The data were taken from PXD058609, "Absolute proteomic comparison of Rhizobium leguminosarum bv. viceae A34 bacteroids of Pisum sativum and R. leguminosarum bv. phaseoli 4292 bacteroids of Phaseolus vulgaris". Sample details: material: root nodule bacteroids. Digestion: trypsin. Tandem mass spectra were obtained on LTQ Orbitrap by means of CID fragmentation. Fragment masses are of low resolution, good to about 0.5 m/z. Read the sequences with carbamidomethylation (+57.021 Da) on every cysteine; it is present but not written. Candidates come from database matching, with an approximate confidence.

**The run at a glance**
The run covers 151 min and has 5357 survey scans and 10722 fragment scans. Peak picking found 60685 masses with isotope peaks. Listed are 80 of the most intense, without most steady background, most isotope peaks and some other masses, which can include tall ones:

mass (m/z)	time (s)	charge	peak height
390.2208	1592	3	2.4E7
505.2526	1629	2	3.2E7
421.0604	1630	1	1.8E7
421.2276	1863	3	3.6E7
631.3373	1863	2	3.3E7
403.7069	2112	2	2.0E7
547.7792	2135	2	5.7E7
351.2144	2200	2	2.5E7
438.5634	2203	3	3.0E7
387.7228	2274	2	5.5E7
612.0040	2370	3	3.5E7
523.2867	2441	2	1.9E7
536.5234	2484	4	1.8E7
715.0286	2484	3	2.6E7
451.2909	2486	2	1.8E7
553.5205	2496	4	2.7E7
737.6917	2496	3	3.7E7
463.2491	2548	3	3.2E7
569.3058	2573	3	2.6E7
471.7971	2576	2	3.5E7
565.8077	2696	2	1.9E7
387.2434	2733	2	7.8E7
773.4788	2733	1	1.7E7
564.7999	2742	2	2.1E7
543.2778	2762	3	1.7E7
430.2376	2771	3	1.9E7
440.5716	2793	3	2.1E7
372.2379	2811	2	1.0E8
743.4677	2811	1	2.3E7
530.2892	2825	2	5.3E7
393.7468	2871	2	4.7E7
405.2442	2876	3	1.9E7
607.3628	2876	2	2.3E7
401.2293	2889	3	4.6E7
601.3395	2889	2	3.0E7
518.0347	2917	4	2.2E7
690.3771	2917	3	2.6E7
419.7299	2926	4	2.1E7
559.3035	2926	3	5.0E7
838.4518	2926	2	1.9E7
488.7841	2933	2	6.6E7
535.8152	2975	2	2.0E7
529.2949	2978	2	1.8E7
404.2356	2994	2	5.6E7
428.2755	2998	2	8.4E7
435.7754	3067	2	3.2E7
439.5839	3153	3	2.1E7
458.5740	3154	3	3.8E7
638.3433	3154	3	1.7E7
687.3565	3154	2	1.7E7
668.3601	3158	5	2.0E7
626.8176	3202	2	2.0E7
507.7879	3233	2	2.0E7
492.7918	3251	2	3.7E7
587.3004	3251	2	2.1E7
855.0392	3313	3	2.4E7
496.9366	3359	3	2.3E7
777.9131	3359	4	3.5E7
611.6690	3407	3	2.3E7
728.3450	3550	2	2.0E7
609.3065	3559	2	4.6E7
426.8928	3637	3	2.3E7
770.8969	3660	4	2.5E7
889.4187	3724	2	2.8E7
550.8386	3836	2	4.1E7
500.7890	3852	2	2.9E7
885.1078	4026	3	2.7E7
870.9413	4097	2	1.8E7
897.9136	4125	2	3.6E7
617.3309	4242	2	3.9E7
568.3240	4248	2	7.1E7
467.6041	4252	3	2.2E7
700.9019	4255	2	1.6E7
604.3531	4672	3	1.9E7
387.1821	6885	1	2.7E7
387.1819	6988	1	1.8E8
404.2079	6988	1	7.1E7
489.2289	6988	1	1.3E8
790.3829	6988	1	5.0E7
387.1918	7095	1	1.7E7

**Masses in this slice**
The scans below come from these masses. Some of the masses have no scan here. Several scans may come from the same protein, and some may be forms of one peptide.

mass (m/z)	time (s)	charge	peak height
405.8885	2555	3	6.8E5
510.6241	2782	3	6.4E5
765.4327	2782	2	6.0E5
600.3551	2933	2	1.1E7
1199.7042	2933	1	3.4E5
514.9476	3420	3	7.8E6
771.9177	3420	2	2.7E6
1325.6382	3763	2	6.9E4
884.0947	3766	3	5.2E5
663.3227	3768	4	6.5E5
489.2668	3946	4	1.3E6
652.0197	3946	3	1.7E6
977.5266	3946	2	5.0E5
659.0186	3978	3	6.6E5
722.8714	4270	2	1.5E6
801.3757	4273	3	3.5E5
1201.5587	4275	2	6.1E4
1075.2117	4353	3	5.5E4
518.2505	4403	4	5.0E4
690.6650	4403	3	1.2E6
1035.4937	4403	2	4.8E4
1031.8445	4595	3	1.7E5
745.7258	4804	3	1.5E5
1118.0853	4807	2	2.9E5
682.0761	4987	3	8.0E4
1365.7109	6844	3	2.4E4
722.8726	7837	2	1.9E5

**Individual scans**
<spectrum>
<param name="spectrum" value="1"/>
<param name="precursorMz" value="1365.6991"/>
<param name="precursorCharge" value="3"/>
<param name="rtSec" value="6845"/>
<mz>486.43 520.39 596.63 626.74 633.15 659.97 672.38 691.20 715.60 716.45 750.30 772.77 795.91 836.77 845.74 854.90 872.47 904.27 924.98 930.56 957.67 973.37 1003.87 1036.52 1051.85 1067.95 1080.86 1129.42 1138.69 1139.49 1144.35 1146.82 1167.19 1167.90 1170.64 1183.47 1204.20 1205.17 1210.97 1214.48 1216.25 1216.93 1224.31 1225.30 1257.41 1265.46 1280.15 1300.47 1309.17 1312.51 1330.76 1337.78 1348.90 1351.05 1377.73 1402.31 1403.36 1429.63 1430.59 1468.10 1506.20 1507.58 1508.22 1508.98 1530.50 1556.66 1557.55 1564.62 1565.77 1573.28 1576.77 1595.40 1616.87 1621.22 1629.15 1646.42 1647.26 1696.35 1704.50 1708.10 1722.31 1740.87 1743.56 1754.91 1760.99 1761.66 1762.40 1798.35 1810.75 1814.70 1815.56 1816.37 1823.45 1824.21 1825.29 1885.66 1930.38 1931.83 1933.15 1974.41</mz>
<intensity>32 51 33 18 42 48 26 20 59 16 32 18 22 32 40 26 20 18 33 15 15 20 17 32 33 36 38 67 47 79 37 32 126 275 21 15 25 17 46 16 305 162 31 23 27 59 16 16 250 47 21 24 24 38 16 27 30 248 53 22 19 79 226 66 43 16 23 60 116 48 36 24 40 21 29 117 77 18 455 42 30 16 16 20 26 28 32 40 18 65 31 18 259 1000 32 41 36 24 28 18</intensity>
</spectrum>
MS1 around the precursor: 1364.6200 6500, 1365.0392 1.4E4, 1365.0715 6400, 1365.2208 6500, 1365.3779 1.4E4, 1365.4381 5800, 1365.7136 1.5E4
Best candidate: VSLFPAADYDGVIQ(+0.98)GLLGGTLDFAELGASGYAAVYIKDSK selected as M+2
Confidence: 80%
Other contenders: VSLFPAADYDGVIQGLLGGTLDFAELGASGYAAVYIKDSK selected as M+3 (prob. 10%)
The extra dalton could be deamidation or an isotope peak.
Source protein: Phosphonate ABC transporter, periplasmic phosphonate binding protein (DLJ82_3153, A0A2Z4YGZ0)
Peak annotations under the best match: y22^2 1138.69, y23^2 or b23-H2O^2 1167.19, b23-NH3^2 1167.90, y36^3 1216.25, y26^2 1309.17, b13-H2O 1330.76, y14 or y28^2 1429.63, y30^2 1508.22, y31^2 1565.77, y32^2 1646.42, y33^2 1704.50, b17 1760.99, y36^2 1824.21, b38^2 1930.38

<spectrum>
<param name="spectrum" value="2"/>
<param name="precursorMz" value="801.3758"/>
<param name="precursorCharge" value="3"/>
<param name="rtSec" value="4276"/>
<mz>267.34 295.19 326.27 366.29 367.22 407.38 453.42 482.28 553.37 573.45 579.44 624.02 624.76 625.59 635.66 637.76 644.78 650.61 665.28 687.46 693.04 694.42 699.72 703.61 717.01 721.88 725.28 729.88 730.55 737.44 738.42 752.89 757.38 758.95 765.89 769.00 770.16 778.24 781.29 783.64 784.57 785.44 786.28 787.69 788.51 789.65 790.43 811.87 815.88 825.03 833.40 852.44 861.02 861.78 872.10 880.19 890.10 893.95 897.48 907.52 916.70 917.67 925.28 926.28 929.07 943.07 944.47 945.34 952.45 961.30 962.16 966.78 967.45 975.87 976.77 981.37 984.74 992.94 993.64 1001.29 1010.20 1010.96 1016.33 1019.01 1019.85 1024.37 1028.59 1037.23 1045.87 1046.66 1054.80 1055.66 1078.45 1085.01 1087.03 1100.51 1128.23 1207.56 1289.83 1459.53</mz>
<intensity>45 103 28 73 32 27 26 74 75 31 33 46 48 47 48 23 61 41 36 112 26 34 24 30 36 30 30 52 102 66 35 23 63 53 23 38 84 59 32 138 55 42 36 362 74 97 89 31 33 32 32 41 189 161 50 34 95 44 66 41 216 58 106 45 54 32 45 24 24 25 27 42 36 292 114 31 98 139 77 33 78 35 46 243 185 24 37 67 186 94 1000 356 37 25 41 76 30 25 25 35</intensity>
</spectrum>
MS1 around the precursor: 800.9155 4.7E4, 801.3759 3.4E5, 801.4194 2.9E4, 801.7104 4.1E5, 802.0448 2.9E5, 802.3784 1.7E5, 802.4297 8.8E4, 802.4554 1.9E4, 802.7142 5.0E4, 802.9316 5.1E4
Best candidate: FFASTQFN(+0.98)GGHENNLLAAYDGK
Confidence: 98%
Other contenders: none
Source protein: Phosphonate ABC transporter, periplasmic phosphonate binding protein (DLJ82_3153, A0A2Z4YGZ0)
Peak annotations: b2 295.19, b3 366.29, y4 482.28, y5 553.37, y14^2 729.88, y7 737.44, y7 13C 738.42, y15^2 787.69, y16^2 861.02, b16^2 890.10, y17^2 or b17^2 925.28, b8 944.47, b8 13C 945.34, y18^2 975.87, b9 1001.29, y19^2 1019.01, y20-H2O^2 or y20-NH3^2 1045.87, y20^2 1054.80, y10 1078.45, y11 1207.56

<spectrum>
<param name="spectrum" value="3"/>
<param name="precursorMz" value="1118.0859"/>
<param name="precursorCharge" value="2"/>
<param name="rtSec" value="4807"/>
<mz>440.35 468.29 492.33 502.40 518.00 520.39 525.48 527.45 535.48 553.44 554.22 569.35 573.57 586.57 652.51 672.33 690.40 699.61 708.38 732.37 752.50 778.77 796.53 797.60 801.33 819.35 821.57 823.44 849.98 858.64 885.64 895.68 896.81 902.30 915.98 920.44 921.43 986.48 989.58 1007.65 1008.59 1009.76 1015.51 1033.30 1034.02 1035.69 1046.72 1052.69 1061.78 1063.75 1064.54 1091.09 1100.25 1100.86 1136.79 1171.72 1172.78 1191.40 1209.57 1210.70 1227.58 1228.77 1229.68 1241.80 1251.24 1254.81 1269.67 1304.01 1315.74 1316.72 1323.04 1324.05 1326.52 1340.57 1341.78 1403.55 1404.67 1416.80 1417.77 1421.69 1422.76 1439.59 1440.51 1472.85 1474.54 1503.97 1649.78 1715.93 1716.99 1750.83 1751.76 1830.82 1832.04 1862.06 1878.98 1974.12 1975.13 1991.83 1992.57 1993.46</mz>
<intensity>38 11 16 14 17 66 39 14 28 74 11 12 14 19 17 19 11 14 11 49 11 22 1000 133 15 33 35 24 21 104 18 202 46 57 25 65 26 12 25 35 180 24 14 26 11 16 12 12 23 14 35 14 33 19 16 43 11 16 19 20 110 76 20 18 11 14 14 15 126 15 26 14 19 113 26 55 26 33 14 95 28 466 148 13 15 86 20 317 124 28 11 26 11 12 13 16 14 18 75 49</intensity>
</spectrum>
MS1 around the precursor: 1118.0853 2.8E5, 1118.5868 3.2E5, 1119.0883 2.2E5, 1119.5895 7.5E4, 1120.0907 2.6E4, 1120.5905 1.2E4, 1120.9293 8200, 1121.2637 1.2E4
Best candidate: LGYADPDSTSGYLVPLTQIPK
Confidence: 99%
Other contenders: none
Source protein: Phosphonate ABC transporter, periplasmic phosphonate binding protein (DLJ82_3153, A0A2Z4YGZ0)
Peak annotations: b5 520.39, b7 732.37, y7 796.53, y7 13C 797.60, b8 819.35, y16^2 858.64, y8 895.68, y8 13C 896.81, b9-H2O 902.30, y17^2 915.98, b9 920.44, b9 13C 921.43, b10-H2O 989.58, b10 1007.65, y9 1008.59, y9 13C 1009.76, y19^2 1033.30, y20^2 1061.78, b11 1064.54, y10 1171.72, y10 13C 1172.78, y11-H2O 1210.70, b12 1227.58, y12 1315.74, y12 13C 1316.72, b13 1340.57, y13 1416.80, y13 13C 1417.77, b14-H2O 1421.69, b14-H2O 13C 1422.76, b14 1439.59, b14 13C 1440.51, y14 1503.97, y16 1715.93, y16 13C 1716.99, b17 1750.83, b17 13C 1751.76, b18 1878.98

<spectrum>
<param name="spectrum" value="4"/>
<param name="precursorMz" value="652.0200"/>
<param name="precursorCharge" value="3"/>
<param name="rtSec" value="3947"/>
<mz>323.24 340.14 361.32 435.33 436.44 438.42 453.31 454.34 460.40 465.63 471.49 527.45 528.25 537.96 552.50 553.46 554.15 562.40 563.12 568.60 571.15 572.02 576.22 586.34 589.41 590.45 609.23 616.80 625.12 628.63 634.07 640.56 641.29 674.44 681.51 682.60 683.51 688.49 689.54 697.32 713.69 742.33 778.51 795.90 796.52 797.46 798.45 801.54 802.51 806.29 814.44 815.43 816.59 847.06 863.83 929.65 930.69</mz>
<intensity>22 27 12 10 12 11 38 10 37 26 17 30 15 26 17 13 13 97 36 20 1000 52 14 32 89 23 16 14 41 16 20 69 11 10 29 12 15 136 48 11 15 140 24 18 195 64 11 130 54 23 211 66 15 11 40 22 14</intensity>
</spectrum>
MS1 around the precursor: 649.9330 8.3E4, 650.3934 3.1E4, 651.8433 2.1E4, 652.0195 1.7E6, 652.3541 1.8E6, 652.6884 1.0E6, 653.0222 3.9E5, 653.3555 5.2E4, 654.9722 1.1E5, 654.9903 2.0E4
Best candidate: EVDKGAVDPNKLVEVWR
Confidence: 99%
Other contenders: none
Source protein: Phosphonate ABC transporter, periplasmic phosphonate binding protein (DLJ82_3153, A0A2Z4YGZ0)
Peak annotations: y3 460.40, y9^2 571.15, y4 589.41, y4 13C 590.45, b12^2 634.07, b7-H2O 681.51, b7-H2O 13C 682.60, y5 688.49, y5 13C 689.54, y13^2 742.33, b8-H2O 796.52, y6 801.54, y6 13C 802.51, b8 814.44, b8 13C 815.43, y7 929.65, y7 13C 930.69

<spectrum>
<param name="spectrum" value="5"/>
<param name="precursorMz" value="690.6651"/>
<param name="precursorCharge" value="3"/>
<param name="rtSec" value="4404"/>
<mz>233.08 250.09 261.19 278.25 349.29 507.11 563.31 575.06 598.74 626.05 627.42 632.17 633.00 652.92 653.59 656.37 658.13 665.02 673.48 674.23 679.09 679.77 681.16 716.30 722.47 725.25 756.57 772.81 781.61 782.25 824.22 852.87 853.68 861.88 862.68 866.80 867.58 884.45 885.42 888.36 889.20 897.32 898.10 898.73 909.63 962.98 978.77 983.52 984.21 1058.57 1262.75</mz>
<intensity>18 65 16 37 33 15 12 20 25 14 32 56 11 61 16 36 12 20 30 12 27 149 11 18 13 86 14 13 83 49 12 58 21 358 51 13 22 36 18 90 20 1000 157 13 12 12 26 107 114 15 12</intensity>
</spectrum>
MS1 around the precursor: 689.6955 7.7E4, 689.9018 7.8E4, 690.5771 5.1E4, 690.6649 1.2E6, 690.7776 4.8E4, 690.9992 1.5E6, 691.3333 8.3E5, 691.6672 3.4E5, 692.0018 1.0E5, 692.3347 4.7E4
Best candidate: NYACLADHLKQEFGFEK
Confidence: 99%
Other contenders: none
Source protein: Phosphonate ABC transporter, periplasmic phosphonate binding protein (DLJ82_3153, A0A2Z4YGZ0)
Peak annotations: a2 250.09, b2 278.25, b3 349.29, y5 627.42, y10^2 632.17, y16^3 652.92, y12^2 725.25, y13^2 781.61, y14^2 861.88, y7-NH3 867.58, y7 884.45, y7 13C 885.42, y15-H2O^2 or y15-NH3^2 888.36, y15^2 897.32, y16^2 978.77, b9 1058.57, y10 1262.75

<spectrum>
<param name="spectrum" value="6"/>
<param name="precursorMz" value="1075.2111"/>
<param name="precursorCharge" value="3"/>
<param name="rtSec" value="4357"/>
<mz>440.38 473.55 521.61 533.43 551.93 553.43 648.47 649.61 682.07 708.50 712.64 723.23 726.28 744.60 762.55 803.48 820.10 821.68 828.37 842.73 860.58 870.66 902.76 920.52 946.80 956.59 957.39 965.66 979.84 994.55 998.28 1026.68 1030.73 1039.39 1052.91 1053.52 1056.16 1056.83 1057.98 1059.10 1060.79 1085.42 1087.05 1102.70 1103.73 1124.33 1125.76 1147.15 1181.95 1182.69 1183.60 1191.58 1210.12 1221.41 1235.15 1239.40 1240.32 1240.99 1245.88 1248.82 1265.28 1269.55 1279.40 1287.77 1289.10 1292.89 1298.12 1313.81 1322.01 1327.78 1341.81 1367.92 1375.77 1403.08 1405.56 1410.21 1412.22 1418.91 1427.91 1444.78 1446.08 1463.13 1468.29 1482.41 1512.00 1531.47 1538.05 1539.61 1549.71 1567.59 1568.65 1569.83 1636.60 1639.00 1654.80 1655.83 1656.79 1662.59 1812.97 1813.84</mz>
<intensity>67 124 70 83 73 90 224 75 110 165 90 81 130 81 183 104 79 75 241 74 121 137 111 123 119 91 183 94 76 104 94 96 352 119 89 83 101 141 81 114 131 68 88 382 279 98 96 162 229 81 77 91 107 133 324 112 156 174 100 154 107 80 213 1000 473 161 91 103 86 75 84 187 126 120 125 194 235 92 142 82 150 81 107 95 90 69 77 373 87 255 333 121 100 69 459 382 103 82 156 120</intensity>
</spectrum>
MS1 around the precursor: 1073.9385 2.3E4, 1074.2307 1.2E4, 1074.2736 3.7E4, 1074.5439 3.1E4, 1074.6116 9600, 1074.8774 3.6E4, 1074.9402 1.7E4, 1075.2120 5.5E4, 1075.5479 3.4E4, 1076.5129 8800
Best candidate: KLGYADPDSTSGYLVPLTQIPKDTGMPNDK selected as M+2
Confidence: 65%
Other contenders: KLGYADPDSTSGYLVPLTQ(+0.98)IPKDTGMPNDK selected as M+1 (prob. 25%)
The extra dalton could be deamidation or an isotope peak.
Source protein: Phosphonate ABC transporter, periplasmic phosphonate binding protein (DLJ82_3153, A0A2Z4YGZ0)
Peak annotations under the best match: y4 473.55, b5 533.43, y10^2 551.93, b6 648.47, b6 13C 649.61, y13^2 723.23, y7 762.55, y15^2 828.37, b8 860.58, y28^3 994.55, b10-H2O 1030.73, b20^2 1060.79, y10 1102.70, y10 13C 1103.73, y22^2 1181.95, y23^2 1239.40, y24^2 1287.77, a13 1327.78, y13 1444.78, y15 1654.80, y15 13C 1655.83

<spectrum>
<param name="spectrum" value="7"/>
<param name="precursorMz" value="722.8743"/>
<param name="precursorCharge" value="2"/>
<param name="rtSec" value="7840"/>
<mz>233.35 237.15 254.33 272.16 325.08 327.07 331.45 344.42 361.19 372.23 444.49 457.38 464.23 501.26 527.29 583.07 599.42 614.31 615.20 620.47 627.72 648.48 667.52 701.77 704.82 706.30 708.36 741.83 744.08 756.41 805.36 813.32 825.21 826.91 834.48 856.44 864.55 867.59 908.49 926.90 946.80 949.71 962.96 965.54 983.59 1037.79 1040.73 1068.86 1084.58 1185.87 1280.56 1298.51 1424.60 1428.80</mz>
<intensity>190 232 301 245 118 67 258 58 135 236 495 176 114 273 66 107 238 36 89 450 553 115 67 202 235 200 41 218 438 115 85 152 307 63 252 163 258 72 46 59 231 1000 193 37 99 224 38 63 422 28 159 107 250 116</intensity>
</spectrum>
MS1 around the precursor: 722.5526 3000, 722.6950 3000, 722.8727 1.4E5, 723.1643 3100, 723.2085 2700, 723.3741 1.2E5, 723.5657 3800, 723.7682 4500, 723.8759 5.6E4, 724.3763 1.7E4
Best candidate: DGSTGYYSIGLALK
Confidence: 99%
Other contenders: none
Source protein: Phosphonate ABC transporter, periplasmic phosphonate binding protein (DLJ82_3153, A0A2Z4YGZ0)
Peak annotations: y3 331.45, b4 361.19, y4 444.49, y5 501.26, y6 614.31, b7 744.08, b8-H2O 813.32, y8 864.55, b10-H2O 983.59, y10 1084.58, y11 1185.87, b13-H2O 1280.56, b13 1298.51

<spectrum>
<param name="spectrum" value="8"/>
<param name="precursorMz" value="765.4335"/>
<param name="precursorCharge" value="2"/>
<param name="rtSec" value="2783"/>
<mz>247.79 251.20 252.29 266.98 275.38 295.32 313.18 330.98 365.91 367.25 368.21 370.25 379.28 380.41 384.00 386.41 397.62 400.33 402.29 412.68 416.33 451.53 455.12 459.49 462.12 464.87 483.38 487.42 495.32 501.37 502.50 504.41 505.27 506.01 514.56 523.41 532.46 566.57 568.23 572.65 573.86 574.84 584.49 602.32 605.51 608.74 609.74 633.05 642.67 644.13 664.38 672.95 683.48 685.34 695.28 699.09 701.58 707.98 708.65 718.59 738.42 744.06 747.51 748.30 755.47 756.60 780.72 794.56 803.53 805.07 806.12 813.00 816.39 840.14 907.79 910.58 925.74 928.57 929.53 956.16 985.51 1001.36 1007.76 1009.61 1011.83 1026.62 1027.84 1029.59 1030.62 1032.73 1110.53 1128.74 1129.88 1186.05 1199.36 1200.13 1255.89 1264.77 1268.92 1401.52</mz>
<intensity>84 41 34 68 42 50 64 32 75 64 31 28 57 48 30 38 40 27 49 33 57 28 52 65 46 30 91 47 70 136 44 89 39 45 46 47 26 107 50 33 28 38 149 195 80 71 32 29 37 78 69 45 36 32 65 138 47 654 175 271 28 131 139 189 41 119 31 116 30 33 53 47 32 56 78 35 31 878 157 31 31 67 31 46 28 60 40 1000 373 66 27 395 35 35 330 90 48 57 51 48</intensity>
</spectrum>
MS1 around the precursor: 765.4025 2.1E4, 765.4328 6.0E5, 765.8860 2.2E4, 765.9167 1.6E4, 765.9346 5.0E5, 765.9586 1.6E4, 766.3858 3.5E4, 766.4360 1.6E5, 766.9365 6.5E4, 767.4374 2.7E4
Best candidate: DSKAVTPILTTQQK
Confidence: 99%
Other contenders: none
Source protein: Phosphonate ABC transporter, periplasmic phosphonate binding protein (DLJ82_3153, A0A2Z4YGZ0)
Peak annotations: y2 275.38, b3-H2O 313.18, b4 402.29, b5-H2O 483.38, y4-NH3 487.42, b5 501.37, b5 13C 502.50, y4 504.41, y4 13C 505.27, b6-H2O 584.49, b6 602.32, y5 605.51, y13-H2O^2 or b7 699.09, y13^2 707.98, y6 718.59, precursor-H2O^2 756.60, b8-H2O 794.56, y8-H2O 910.58, b9 925.74, y8 928.57, y8 13C 929.53, b10-NH3 1009.61, b10 1026.62, y9 1029.59, y9 13C 1030.62, y10 1128.74, y10 13C 1129.88, b12 1255.89

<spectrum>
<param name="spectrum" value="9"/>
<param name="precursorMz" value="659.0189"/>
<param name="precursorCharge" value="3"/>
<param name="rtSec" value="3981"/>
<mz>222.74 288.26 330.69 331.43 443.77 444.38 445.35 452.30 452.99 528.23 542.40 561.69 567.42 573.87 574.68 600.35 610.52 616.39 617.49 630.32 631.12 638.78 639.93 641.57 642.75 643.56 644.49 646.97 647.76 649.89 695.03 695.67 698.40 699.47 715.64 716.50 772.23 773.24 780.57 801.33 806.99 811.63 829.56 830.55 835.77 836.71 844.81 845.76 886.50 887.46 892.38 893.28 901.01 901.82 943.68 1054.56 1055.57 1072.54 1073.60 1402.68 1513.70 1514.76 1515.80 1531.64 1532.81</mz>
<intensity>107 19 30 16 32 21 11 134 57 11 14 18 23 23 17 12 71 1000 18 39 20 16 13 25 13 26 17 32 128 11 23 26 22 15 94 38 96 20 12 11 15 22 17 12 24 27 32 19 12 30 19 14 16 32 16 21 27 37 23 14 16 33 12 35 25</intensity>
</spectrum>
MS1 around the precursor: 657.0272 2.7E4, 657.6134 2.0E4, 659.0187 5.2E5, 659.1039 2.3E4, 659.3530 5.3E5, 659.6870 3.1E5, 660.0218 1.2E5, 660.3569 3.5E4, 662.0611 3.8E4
Best candidate: EFRIGILGGENETDRLR
Confidence: 99%
Other contenders: none
Source protein: Phosphonate ABC transporter, periplasmic phosphonate binding protein (DLJ82_3153, A0A2Z4YGZ0)
Peak annotations: y3^2 222.74, y5^2 330.69, b8^2 443.77, y3 444.38, y7^2 or y12-H2O^3 452.30, y10^2 573.87, y16^3 616.39, y11^2 630.32, b6-H2O 698.40, y13^2 715.64, y14^2 or y6-NH3 772.23, b10-H2O 1054.56, b10-NH3 1055.57, b10 1072.54, b10 13C 1073.60, b14-NH3 1514.76, b14-NH3 13C 1515.80, b14 1531.64, b14 13C 1532.81

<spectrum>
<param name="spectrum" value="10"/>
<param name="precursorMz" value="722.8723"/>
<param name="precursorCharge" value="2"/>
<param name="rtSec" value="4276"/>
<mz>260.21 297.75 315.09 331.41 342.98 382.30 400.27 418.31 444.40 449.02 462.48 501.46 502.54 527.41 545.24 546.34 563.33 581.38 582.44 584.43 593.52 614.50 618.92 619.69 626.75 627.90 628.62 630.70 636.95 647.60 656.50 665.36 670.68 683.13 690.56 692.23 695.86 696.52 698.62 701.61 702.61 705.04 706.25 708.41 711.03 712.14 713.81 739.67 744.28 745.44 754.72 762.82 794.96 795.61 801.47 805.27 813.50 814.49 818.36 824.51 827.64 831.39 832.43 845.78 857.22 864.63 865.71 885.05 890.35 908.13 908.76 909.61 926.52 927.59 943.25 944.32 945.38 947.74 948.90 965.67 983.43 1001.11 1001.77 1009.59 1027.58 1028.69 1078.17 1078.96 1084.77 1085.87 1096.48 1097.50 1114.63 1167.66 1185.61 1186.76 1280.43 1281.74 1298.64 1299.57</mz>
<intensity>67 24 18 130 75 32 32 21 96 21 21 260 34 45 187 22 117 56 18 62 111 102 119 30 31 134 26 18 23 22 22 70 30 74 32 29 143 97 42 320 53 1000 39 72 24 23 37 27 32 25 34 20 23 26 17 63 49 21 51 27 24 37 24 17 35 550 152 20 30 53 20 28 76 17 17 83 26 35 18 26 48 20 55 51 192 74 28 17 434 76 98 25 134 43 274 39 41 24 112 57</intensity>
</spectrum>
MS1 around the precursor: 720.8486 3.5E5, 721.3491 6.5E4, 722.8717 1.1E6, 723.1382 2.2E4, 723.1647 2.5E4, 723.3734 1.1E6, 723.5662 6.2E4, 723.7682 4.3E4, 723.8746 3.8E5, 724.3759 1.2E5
Same precursor as scan 7, but 59 min earlier. The peaks in common include scan 7's b7, b13, y3, y4, y5, y6, y8 and y10.
Best candidate: DGSTGYYSIGLALK
Confidence: 99%
Other contenders: none
Source protein: Phosphonate ABC transporter, periplasmic phosphonate binding protein (DLJ82_3153, A0A2Z4YGZ0)
Peak annotations: y3 331.41, b5-H2O 400.27, b5 418.31, y4 444.40, y5 501.46, y5 13C 502.54, b6-H2O 563.33, b6 581.38, b6 13C 582.44, y11^2 593.52, y6 614.50, y12-H2O^2 627.90, y7 701.61, y7 13C 702.61, b7 744.28, b8-H2O 813.50, b8-H2O 13C 814.49, b8 831.39, b8 13C 832.43, y8 864.63, y8 13C 865.71, b9-H2O 926.52, b9-H2O 13C 927.59, b9 944.32, b9 13C 945.38, b10-H2O 983.43, y9-H2O 1009.59, y9 1027.58, y9 13C 1028.69, y10 1084.77, y10 13C 1085.87, b11-H2O 1096.48, b11-H2O 13C 1097.50, b11 1114.63, b12 or y11 1185.61, b13 1298.64, b13 13C 1299.57

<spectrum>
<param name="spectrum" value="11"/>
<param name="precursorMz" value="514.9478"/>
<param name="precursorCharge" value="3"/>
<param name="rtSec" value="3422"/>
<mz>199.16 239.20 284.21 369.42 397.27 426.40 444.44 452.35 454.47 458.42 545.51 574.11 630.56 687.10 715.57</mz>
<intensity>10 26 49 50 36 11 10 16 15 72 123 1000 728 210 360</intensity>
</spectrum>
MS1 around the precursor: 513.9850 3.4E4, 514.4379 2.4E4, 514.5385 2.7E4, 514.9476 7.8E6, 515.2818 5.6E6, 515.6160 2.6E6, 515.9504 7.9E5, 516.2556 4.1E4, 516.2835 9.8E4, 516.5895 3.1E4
Relative to scan 9, this peptide measures about 432.21 Da lighter. Recurring here: that scan's y3, y10^2, y11^2 and y13^2.
Best candidate: IGILGGENETDRLR
Confidence: 99%
Other contenders: none
Source protein: Phosphonate ABC transporter, periplasmic phosphonate binding protein (DLJ82_3153, A0A2Z4YGZ0)
Peak annotations: b3 284.21, b4 397.27, y3 444.44, y12^3 458.42, y9^2 545.51, y10^2 574.11, y11^2 630.56, y12^2 687.10, y13^2 715.57

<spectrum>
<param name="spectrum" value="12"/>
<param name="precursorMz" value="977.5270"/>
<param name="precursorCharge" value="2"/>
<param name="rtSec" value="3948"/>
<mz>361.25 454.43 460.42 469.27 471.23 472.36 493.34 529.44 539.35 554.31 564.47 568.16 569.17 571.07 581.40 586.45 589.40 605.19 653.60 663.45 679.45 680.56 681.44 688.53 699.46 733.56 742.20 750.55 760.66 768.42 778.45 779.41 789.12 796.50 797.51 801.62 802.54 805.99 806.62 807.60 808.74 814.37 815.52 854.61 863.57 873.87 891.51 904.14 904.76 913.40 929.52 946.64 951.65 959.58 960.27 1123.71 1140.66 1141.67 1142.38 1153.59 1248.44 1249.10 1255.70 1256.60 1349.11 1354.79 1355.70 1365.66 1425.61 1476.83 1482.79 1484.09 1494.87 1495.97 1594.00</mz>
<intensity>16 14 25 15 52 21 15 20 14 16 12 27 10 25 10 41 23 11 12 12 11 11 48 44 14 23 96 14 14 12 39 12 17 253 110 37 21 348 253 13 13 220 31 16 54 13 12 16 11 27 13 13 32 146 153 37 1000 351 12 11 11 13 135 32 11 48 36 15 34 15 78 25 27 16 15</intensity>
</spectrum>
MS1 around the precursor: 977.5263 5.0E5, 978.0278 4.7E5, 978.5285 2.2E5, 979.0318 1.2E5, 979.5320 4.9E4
Same neutral mass as scan 4, in a different charge state and at about the same time. Shared peaks include that scan's b8, y3, y4, y5, y6, y9^2 and y13^2.
Best candidate: EVDKGAVDPNKLVEVWR
Confidence: 99%
Other contenders: none
Source protein: Phosphonate ABC transporter, periplasmic phosphonate binding protein (DLJ82_3153, A0A2Z4YGZ0)
Peak annotations: y2 361.25, y3 460.42, y9^2 571.07, y4 589.40, b7-H2O 681.44, y5 688.53, y13^2 742.20, b8-H2O 796.50, b8-H2O 13C 797.51, y6 801.62, y6 13C 802.54, y14^2 805.99, b8 814.37, b8 13C 815.52, y15^2 863.57, y9-NH3 1123.71, y9 1140.66, y9 13C 1141.67, y10 1255.70, y10 13C 1256.60, y11 1354.79, y11 13C 1355.70, y13 1482.79, b14 1494.87, b14 13C 1495.97

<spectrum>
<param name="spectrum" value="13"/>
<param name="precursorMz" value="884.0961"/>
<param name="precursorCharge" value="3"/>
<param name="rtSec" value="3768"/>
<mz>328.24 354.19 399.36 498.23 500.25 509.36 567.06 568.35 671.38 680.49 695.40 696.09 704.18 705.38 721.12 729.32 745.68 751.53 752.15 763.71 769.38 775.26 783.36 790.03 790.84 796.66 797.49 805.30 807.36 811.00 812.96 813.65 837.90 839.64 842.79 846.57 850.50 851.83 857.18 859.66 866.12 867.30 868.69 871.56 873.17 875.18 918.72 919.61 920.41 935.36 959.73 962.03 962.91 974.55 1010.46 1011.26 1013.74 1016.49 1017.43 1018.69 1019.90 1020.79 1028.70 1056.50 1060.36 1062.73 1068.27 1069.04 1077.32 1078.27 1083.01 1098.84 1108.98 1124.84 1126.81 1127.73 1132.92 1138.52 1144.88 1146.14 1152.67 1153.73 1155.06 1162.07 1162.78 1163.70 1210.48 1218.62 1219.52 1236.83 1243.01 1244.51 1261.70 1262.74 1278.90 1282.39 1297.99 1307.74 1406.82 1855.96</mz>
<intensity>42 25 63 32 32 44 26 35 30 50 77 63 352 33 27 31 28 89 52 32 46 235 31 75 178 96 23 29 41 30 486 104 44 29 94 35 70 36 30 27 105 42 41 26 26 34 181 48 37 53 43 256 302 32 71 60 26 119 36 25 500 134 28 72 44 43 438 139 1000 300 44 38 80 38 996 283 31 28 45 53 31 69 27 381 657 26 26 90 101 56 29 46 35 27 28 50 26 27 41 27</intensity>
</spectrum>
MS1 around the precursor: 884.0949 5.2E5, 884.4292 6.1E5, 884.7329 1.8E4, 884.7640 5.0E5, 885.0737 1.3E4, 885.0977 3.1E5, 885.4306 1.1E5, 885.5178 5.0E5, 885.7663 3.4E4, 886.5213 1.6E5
Best candidate: VDIAVDDSSGIGDFKDGYTSGTFRK
Confidence: 99%
Other contenders: none
Source protein: Phosphonate ABC transporter, periplasmic phosphonate binding protein (DLJ82_3153, A0A2Z4YGZ0)
Peak annotations: b3 328.24, b4 399.36, b5 498.23, y6 695.40, y12^2 704.18, b15-H2O^2 or y21^3 751.53, y22^3 775.26, y14^2 790.03, y7 796.66, y7 13C 797.49, y23^3 812.96, y16-H2O^2 866.12, y16^2 875.18, y17^2 918.72, y18^2 962.03, y9 1016.49, y9 13C 1017.43, y19^2 1019.90, y20-H2O^2 1068.27, y20^2 1077.32, y21^2 1126.81, y22^2 1162.07, y23^2 1218.62, b13 1244.51, y12 1406.82

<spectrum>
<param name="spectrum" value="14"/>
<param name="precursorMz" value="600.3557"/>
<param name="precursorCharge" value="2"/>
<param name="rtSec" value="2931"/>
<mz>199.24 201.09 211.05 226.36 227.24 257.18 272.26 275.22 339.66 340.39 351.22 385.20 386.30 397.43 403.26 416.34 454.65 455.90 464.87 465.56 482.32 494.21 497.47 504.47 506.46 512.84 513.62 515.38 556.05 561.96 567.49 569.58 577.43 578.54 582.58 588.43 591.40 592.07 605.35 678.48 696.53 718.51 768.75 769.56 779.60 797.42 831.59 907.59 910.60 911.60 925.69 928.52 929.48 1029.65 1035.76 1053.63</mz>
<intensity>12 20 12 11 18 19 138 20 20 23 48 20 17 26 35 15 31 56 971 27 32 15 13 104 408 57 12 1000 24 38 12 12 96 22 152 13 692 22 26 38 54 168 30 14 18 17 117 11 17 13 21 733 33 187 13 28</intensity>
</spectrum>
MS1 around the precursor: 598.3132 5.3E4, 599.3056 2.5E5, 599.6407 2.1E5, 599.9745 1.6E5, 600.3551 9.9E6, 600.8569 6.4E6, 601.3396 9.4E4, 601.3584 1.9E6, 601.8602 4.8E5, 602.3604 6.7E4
Against scan 8, the neutral mass is about 330.16 Da lighter. Recurring here: that scan's y2, y4, y5, y6, y8 and y9. Moved by the same mass: scan 8's b6 to 272.26 (b3 here), b10 to 696.53 (b7 here), b12 to 925.69 (b9 here).
Best candidate: AVTPILTTQQK
Confidence: 99%
Other contenders: none
Source protein: Phosphonate ABC transporter, periplasmic phosphonate binding protein (DLJ82_3153, A0A2Z4YGZ0)
Peak annotations: b3 272.26, y2 275.22, b4-H2O 351.22, y3 403.26, y8-H2O^2 455.90, y8^2 464.87, b5 482.32, y4 504.47, y9-H2O^2 506.46, y9^2 515.38, b6-H2O 577.43, b6-H2O 13C 578.54, precursor-H2O^2 591.40, y5 605.35, b7-H2O 678.48, b7 696.53, y6 718.51, y7 831.59, b9 925.69, y8 928.52, y8 13C 929.48, y9 1029.65, b10 1053.63

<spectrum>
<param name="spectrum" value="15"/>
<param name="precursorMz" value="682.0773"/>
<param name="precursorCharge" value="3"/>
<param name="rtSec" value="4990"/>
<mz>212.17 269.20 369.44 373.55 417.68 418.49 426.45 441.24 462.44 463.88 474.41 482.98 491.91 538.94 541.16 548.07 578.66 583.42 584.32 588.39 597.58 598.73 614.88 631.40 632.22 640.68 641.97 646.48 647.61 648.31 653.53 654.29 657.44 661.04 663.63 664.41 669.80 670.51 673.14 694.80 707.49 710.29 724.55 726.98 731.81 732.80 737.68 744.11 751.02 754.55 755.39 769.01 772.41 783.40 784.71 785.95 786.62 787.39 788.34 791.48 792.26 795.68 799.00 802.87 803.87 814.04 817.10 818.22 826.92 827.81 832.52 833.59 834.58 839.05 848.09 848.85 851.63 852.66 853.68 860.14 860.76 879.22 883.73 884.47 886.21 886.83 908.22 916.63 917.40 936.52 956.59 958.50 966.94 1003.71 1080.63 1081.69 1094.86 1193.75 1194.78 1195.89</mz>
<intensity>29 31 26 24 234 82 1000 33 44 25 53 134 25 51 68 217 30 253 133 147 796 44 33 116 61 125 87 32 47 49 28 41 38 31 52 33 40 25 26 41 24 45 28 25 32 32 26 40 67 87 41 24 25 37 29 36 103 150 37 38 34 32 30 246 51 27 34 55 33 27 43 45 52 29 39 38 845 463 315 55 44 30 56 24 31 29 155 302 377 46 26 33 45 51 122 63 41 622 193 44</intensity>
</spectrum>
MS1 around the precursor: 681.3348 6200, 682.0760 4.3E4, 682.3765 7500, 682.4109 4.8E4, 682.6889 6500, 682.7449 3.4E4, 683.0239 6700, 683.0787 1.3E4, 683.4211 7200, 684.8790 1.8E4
Best candidate: LVEVWRSPLIPNGPLVVR
Confidence: 99%
Other contenders: none
Source protein: Phosphonate ABC transporter, periplasmic phosphonate binding protein (DLJ82_3153, A0A2Z4YGZ0)
Peak annotations: y8^2 426.45, b4 441.24, y9^2 482.98, y5 583.42, b10^2 597.58, y12^2 631.40, y7 754.55, y7 13C 755.39, y14^2 802.87, y8-H2O 833.59, y8-NH3 834.58, y8 851.63, y8 13C 852.66, y16^2 916.63, b9 1080.63, b9 13C 1081.69, b10 1193.75, b10 13C 1194.78

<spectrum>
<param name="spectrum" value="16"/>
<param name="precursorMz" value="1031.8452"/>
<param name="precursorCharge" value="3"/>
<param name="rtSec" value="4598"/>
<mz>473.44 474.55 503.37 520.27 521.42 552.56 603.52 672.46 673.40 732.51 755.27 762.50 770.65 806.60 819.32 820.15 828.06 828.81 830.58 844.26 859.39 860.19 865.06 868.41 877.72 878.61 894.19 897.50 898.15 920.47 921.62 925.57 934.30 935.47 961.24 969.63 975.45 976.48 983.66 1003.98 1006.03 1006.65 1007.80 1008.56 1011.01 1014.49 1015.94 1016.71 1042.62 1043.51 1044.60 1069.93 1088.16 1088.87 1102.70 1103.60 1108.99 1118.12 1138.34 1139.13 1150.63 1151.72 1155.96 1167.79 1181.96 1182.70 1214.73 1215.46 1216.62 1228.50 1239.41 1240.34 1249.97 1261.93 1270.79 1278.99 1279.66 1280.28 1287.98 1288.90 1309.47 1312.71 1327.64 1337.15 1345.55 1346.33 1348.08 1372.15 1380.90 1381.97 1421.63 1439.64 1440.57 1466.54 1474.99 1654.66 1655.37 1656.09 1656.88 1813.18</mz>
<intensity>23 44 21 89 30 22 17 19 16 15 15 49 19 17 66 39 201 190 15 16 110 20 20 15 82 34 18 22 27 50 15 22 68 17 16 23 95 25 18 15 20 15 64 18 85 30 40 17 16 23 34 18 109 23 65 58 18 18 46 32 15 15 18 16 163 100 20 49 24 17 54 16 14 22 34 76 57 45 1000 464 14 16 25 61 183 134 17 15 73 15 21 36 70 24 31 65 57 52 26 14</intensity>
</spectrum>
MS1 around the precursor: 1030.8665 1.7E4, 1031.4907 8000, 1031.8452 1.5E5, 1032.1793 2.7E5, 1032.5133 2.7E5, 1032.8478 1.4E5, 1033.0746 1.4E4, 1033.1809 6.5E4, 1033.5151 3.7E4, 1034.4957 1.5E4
Against scan 3, the neutral mass is about 858.36 Da heavier. The peaks in common include that scan's b5, b9 and b14. Moved by the same mass, divided by the ion's charge: scan 3's y16^2 to 1287.98 (y24^2 here), y17^2 to 1345.55 (y25^2 here).
Best candidate: LGYADPDSTSGYLVPLTQIPKDTGMPNDK
Confidence: 99%
Other contenders: none
Source protein: Phosphonate ABC transporter, periplasmic phosphonate binding protein (DLJ82_3153, A0A2Z4YGZ0)
Peak annotations: y4 473.44, b5 520.27, b5 13C 521.42, y7 762.50, y15^2 828.06, y8-H2O 859.39, y16^2 877.72, b9 920.47, b9 13C 921.62, y17^2 934.30, y27^3 975.45, y18^2 1015.94, y10 1102.70, y21^2 1138.34, y22^2 1181.96, y23^2 1239.41, y24^2 1287.98, y25^2 1345.55, y26^2 1380.90, b14 1439.64

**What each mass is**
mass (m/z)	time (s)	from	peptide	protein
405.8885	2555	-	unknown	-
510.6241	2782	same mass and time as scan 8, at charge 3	DSKAVTPILTTQQK	Phosphonate ABC transporter, periplasmic phosphonate binding protein (A0A2Z4YGZ0)
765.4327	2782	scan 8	DSKAVTPILTTQQK	Phosphonate ABC transporter, periplasmic phosphonate binding protein (A0A2Z4YGZ0)
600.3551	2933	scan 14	AVTPILTTQQK	Phosphonate ABC transporter, periplasmic phosphonate binding protein (A0A2Z4YGZ0)
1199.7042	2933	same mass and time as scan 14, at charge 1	AVTPILTTQQK	Phosphonate ABC transporter, periplasmic phosphonate binding protein (A0A2Z4YGZ0)
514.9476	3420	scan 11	IGILGGENETDRLR	Phosphonate ABC transporter, periplasmic phosphonate binding protein (A0A2Z4YGZ0)
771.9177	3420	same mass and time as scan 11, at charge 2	IGILGGENETDRLR	Phosphonate ABC transporter, periplasmic phosphonate binding protein (A0A2Z4YGZ0)
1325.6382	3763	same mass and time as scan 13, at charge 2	VDIAVDDSSGIGDFKDGYTSGTFRK	Phosphonate ABC transporter, periplasmic phosphonate binding protein (A0A2Z4YGZ0)
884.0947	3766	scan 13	VDIAVDDSSGIGDFKDGYTSGTFRK	Phosphonate ABC transporter, periplasmic phosphonate binding protein (A0A2Z4YGZ0)
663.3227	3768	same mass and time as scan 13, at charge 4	VDIAVDDSSGIGDFKDGYTSGTFRK	Phosphonate ABC transporter, periplasmic phosphonate binding protein (A0A2Z4YGZ0)
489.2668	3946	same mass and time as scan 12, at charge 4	EVDKGAVDPNKLVEVWR	Phosphonate ABC transporter, periplasmic phosphonate binding protein (A0A2Z4YGZ0)
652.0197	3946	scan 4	EVDKGAVDPNKLVEVWR	Phosphonate ABC transporter, periplasmic phosphonate binding protein (A0A2Z4YGZ0)
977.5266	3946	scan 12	EVDKGAVDPNKLVEVWR	Phosphonate ABC transporter, periplasmic phosphonate binding protein (A0A2Z4YGZ0)
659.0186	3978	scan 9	EFRIGILGGENETDRLR	Phosphonate ABC transporter, periplasmic phosphonate binding protein (A0A2Z4YGZ0)
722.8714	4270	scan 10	DGSTGYYSIGLALK	Phosphonate ABC transporter, periplasmic phosphonate binding protein (A0A2Z4YGZ0)
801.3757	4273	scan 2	FFASTQFN(+0.98)GGHENNLLAAYDGK	Phosphonate ABC transporter, periplasmic phosphonate binding protein (A0A2Z4YGZ0)
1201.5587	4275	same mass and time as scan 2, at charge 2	FFASTQFN(+0.98)GGHENNLLAAYDGK	Phosphonate ABC transporter, periplasmic phosphonate binding protein (A0A2Z4YGZ0)
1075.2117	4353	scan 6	KLGYADPDSTSGYLVPLTQIPKDTGMPNDK selected as M+2 (uncertain)	Phosphonate ABC transporter, periplasmic phosphonate binding protein (A0A2Z4YGZ0)
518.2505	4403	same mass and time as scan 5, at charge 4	NYACLADHLKQEFGFEK	Phosphonate ABC transporter, periplasmic phosphonate binding protein (A0A2Z4YGZ0)
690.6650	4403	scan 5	NYACLADHLKQEFGFEK	Phosphonate ABC transporter, periplasmic phosphonate binding protein (A0A2Z4YGZ0)
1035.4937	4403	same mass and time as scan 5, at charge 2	NYACLADHLKQEFGFEK	Phosphonate ABC transporter, periplasmic phosphonate binding protein (A0A2Z4YGZ0)
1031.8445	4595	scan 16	LGYADPDSTSGYLVPLTQIPKDTGMPNDK	Phosphonate ABC transporter, periplasmic phosphonate binding protein (A0A2Z4YGZ0)
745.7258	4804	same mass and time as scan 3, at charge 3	LGYADPDSTSGYLVPLTQIPK	Phosphonate ABC transporter, periplasmic phosphonate binding protein (A0A2Z4YGZ0)
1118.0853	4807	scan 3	LGYADPDSTSGYLVPLTQIPK	Phosphonate ABC transporter, periplasmic phosphonate binding protein (A0A2Z4YGZ0)
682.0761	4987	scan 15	LVEVWRSPLIPNGPLVVR	Phosphonate ABC transporter, periplasmic phosphonate binding protein (A0A2Z4YGZ0)
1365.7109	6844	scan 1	VSLFPAADYDGVIQ(+0.98)GLLGGTLDFAELGASGYAAVYIKDSK selected as M+2 (uncertain)	Phosphonate ABC transporter, periplasmic phosphonate binding protein (A0A2Z4YGZ0)
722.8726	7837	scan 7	DGSTGYYSIGLALK	Phosphonate ABC transporter, periplasmic phosphonate binding protein (A0A2Z4YGZ0)

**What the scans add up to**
- Scans 1, 2, 3, 4, 5, 6, 7, 8, 9, 10, 11, 12, 13, 14, 15 and 16: 14 peptides of Phosphonate ABC transporter, periplasmic phosphonate binding protein (DLJ82_3153, A0A2Z4YGZ0). These scans cover residues 26-124 and 138-243 of its 301 residues.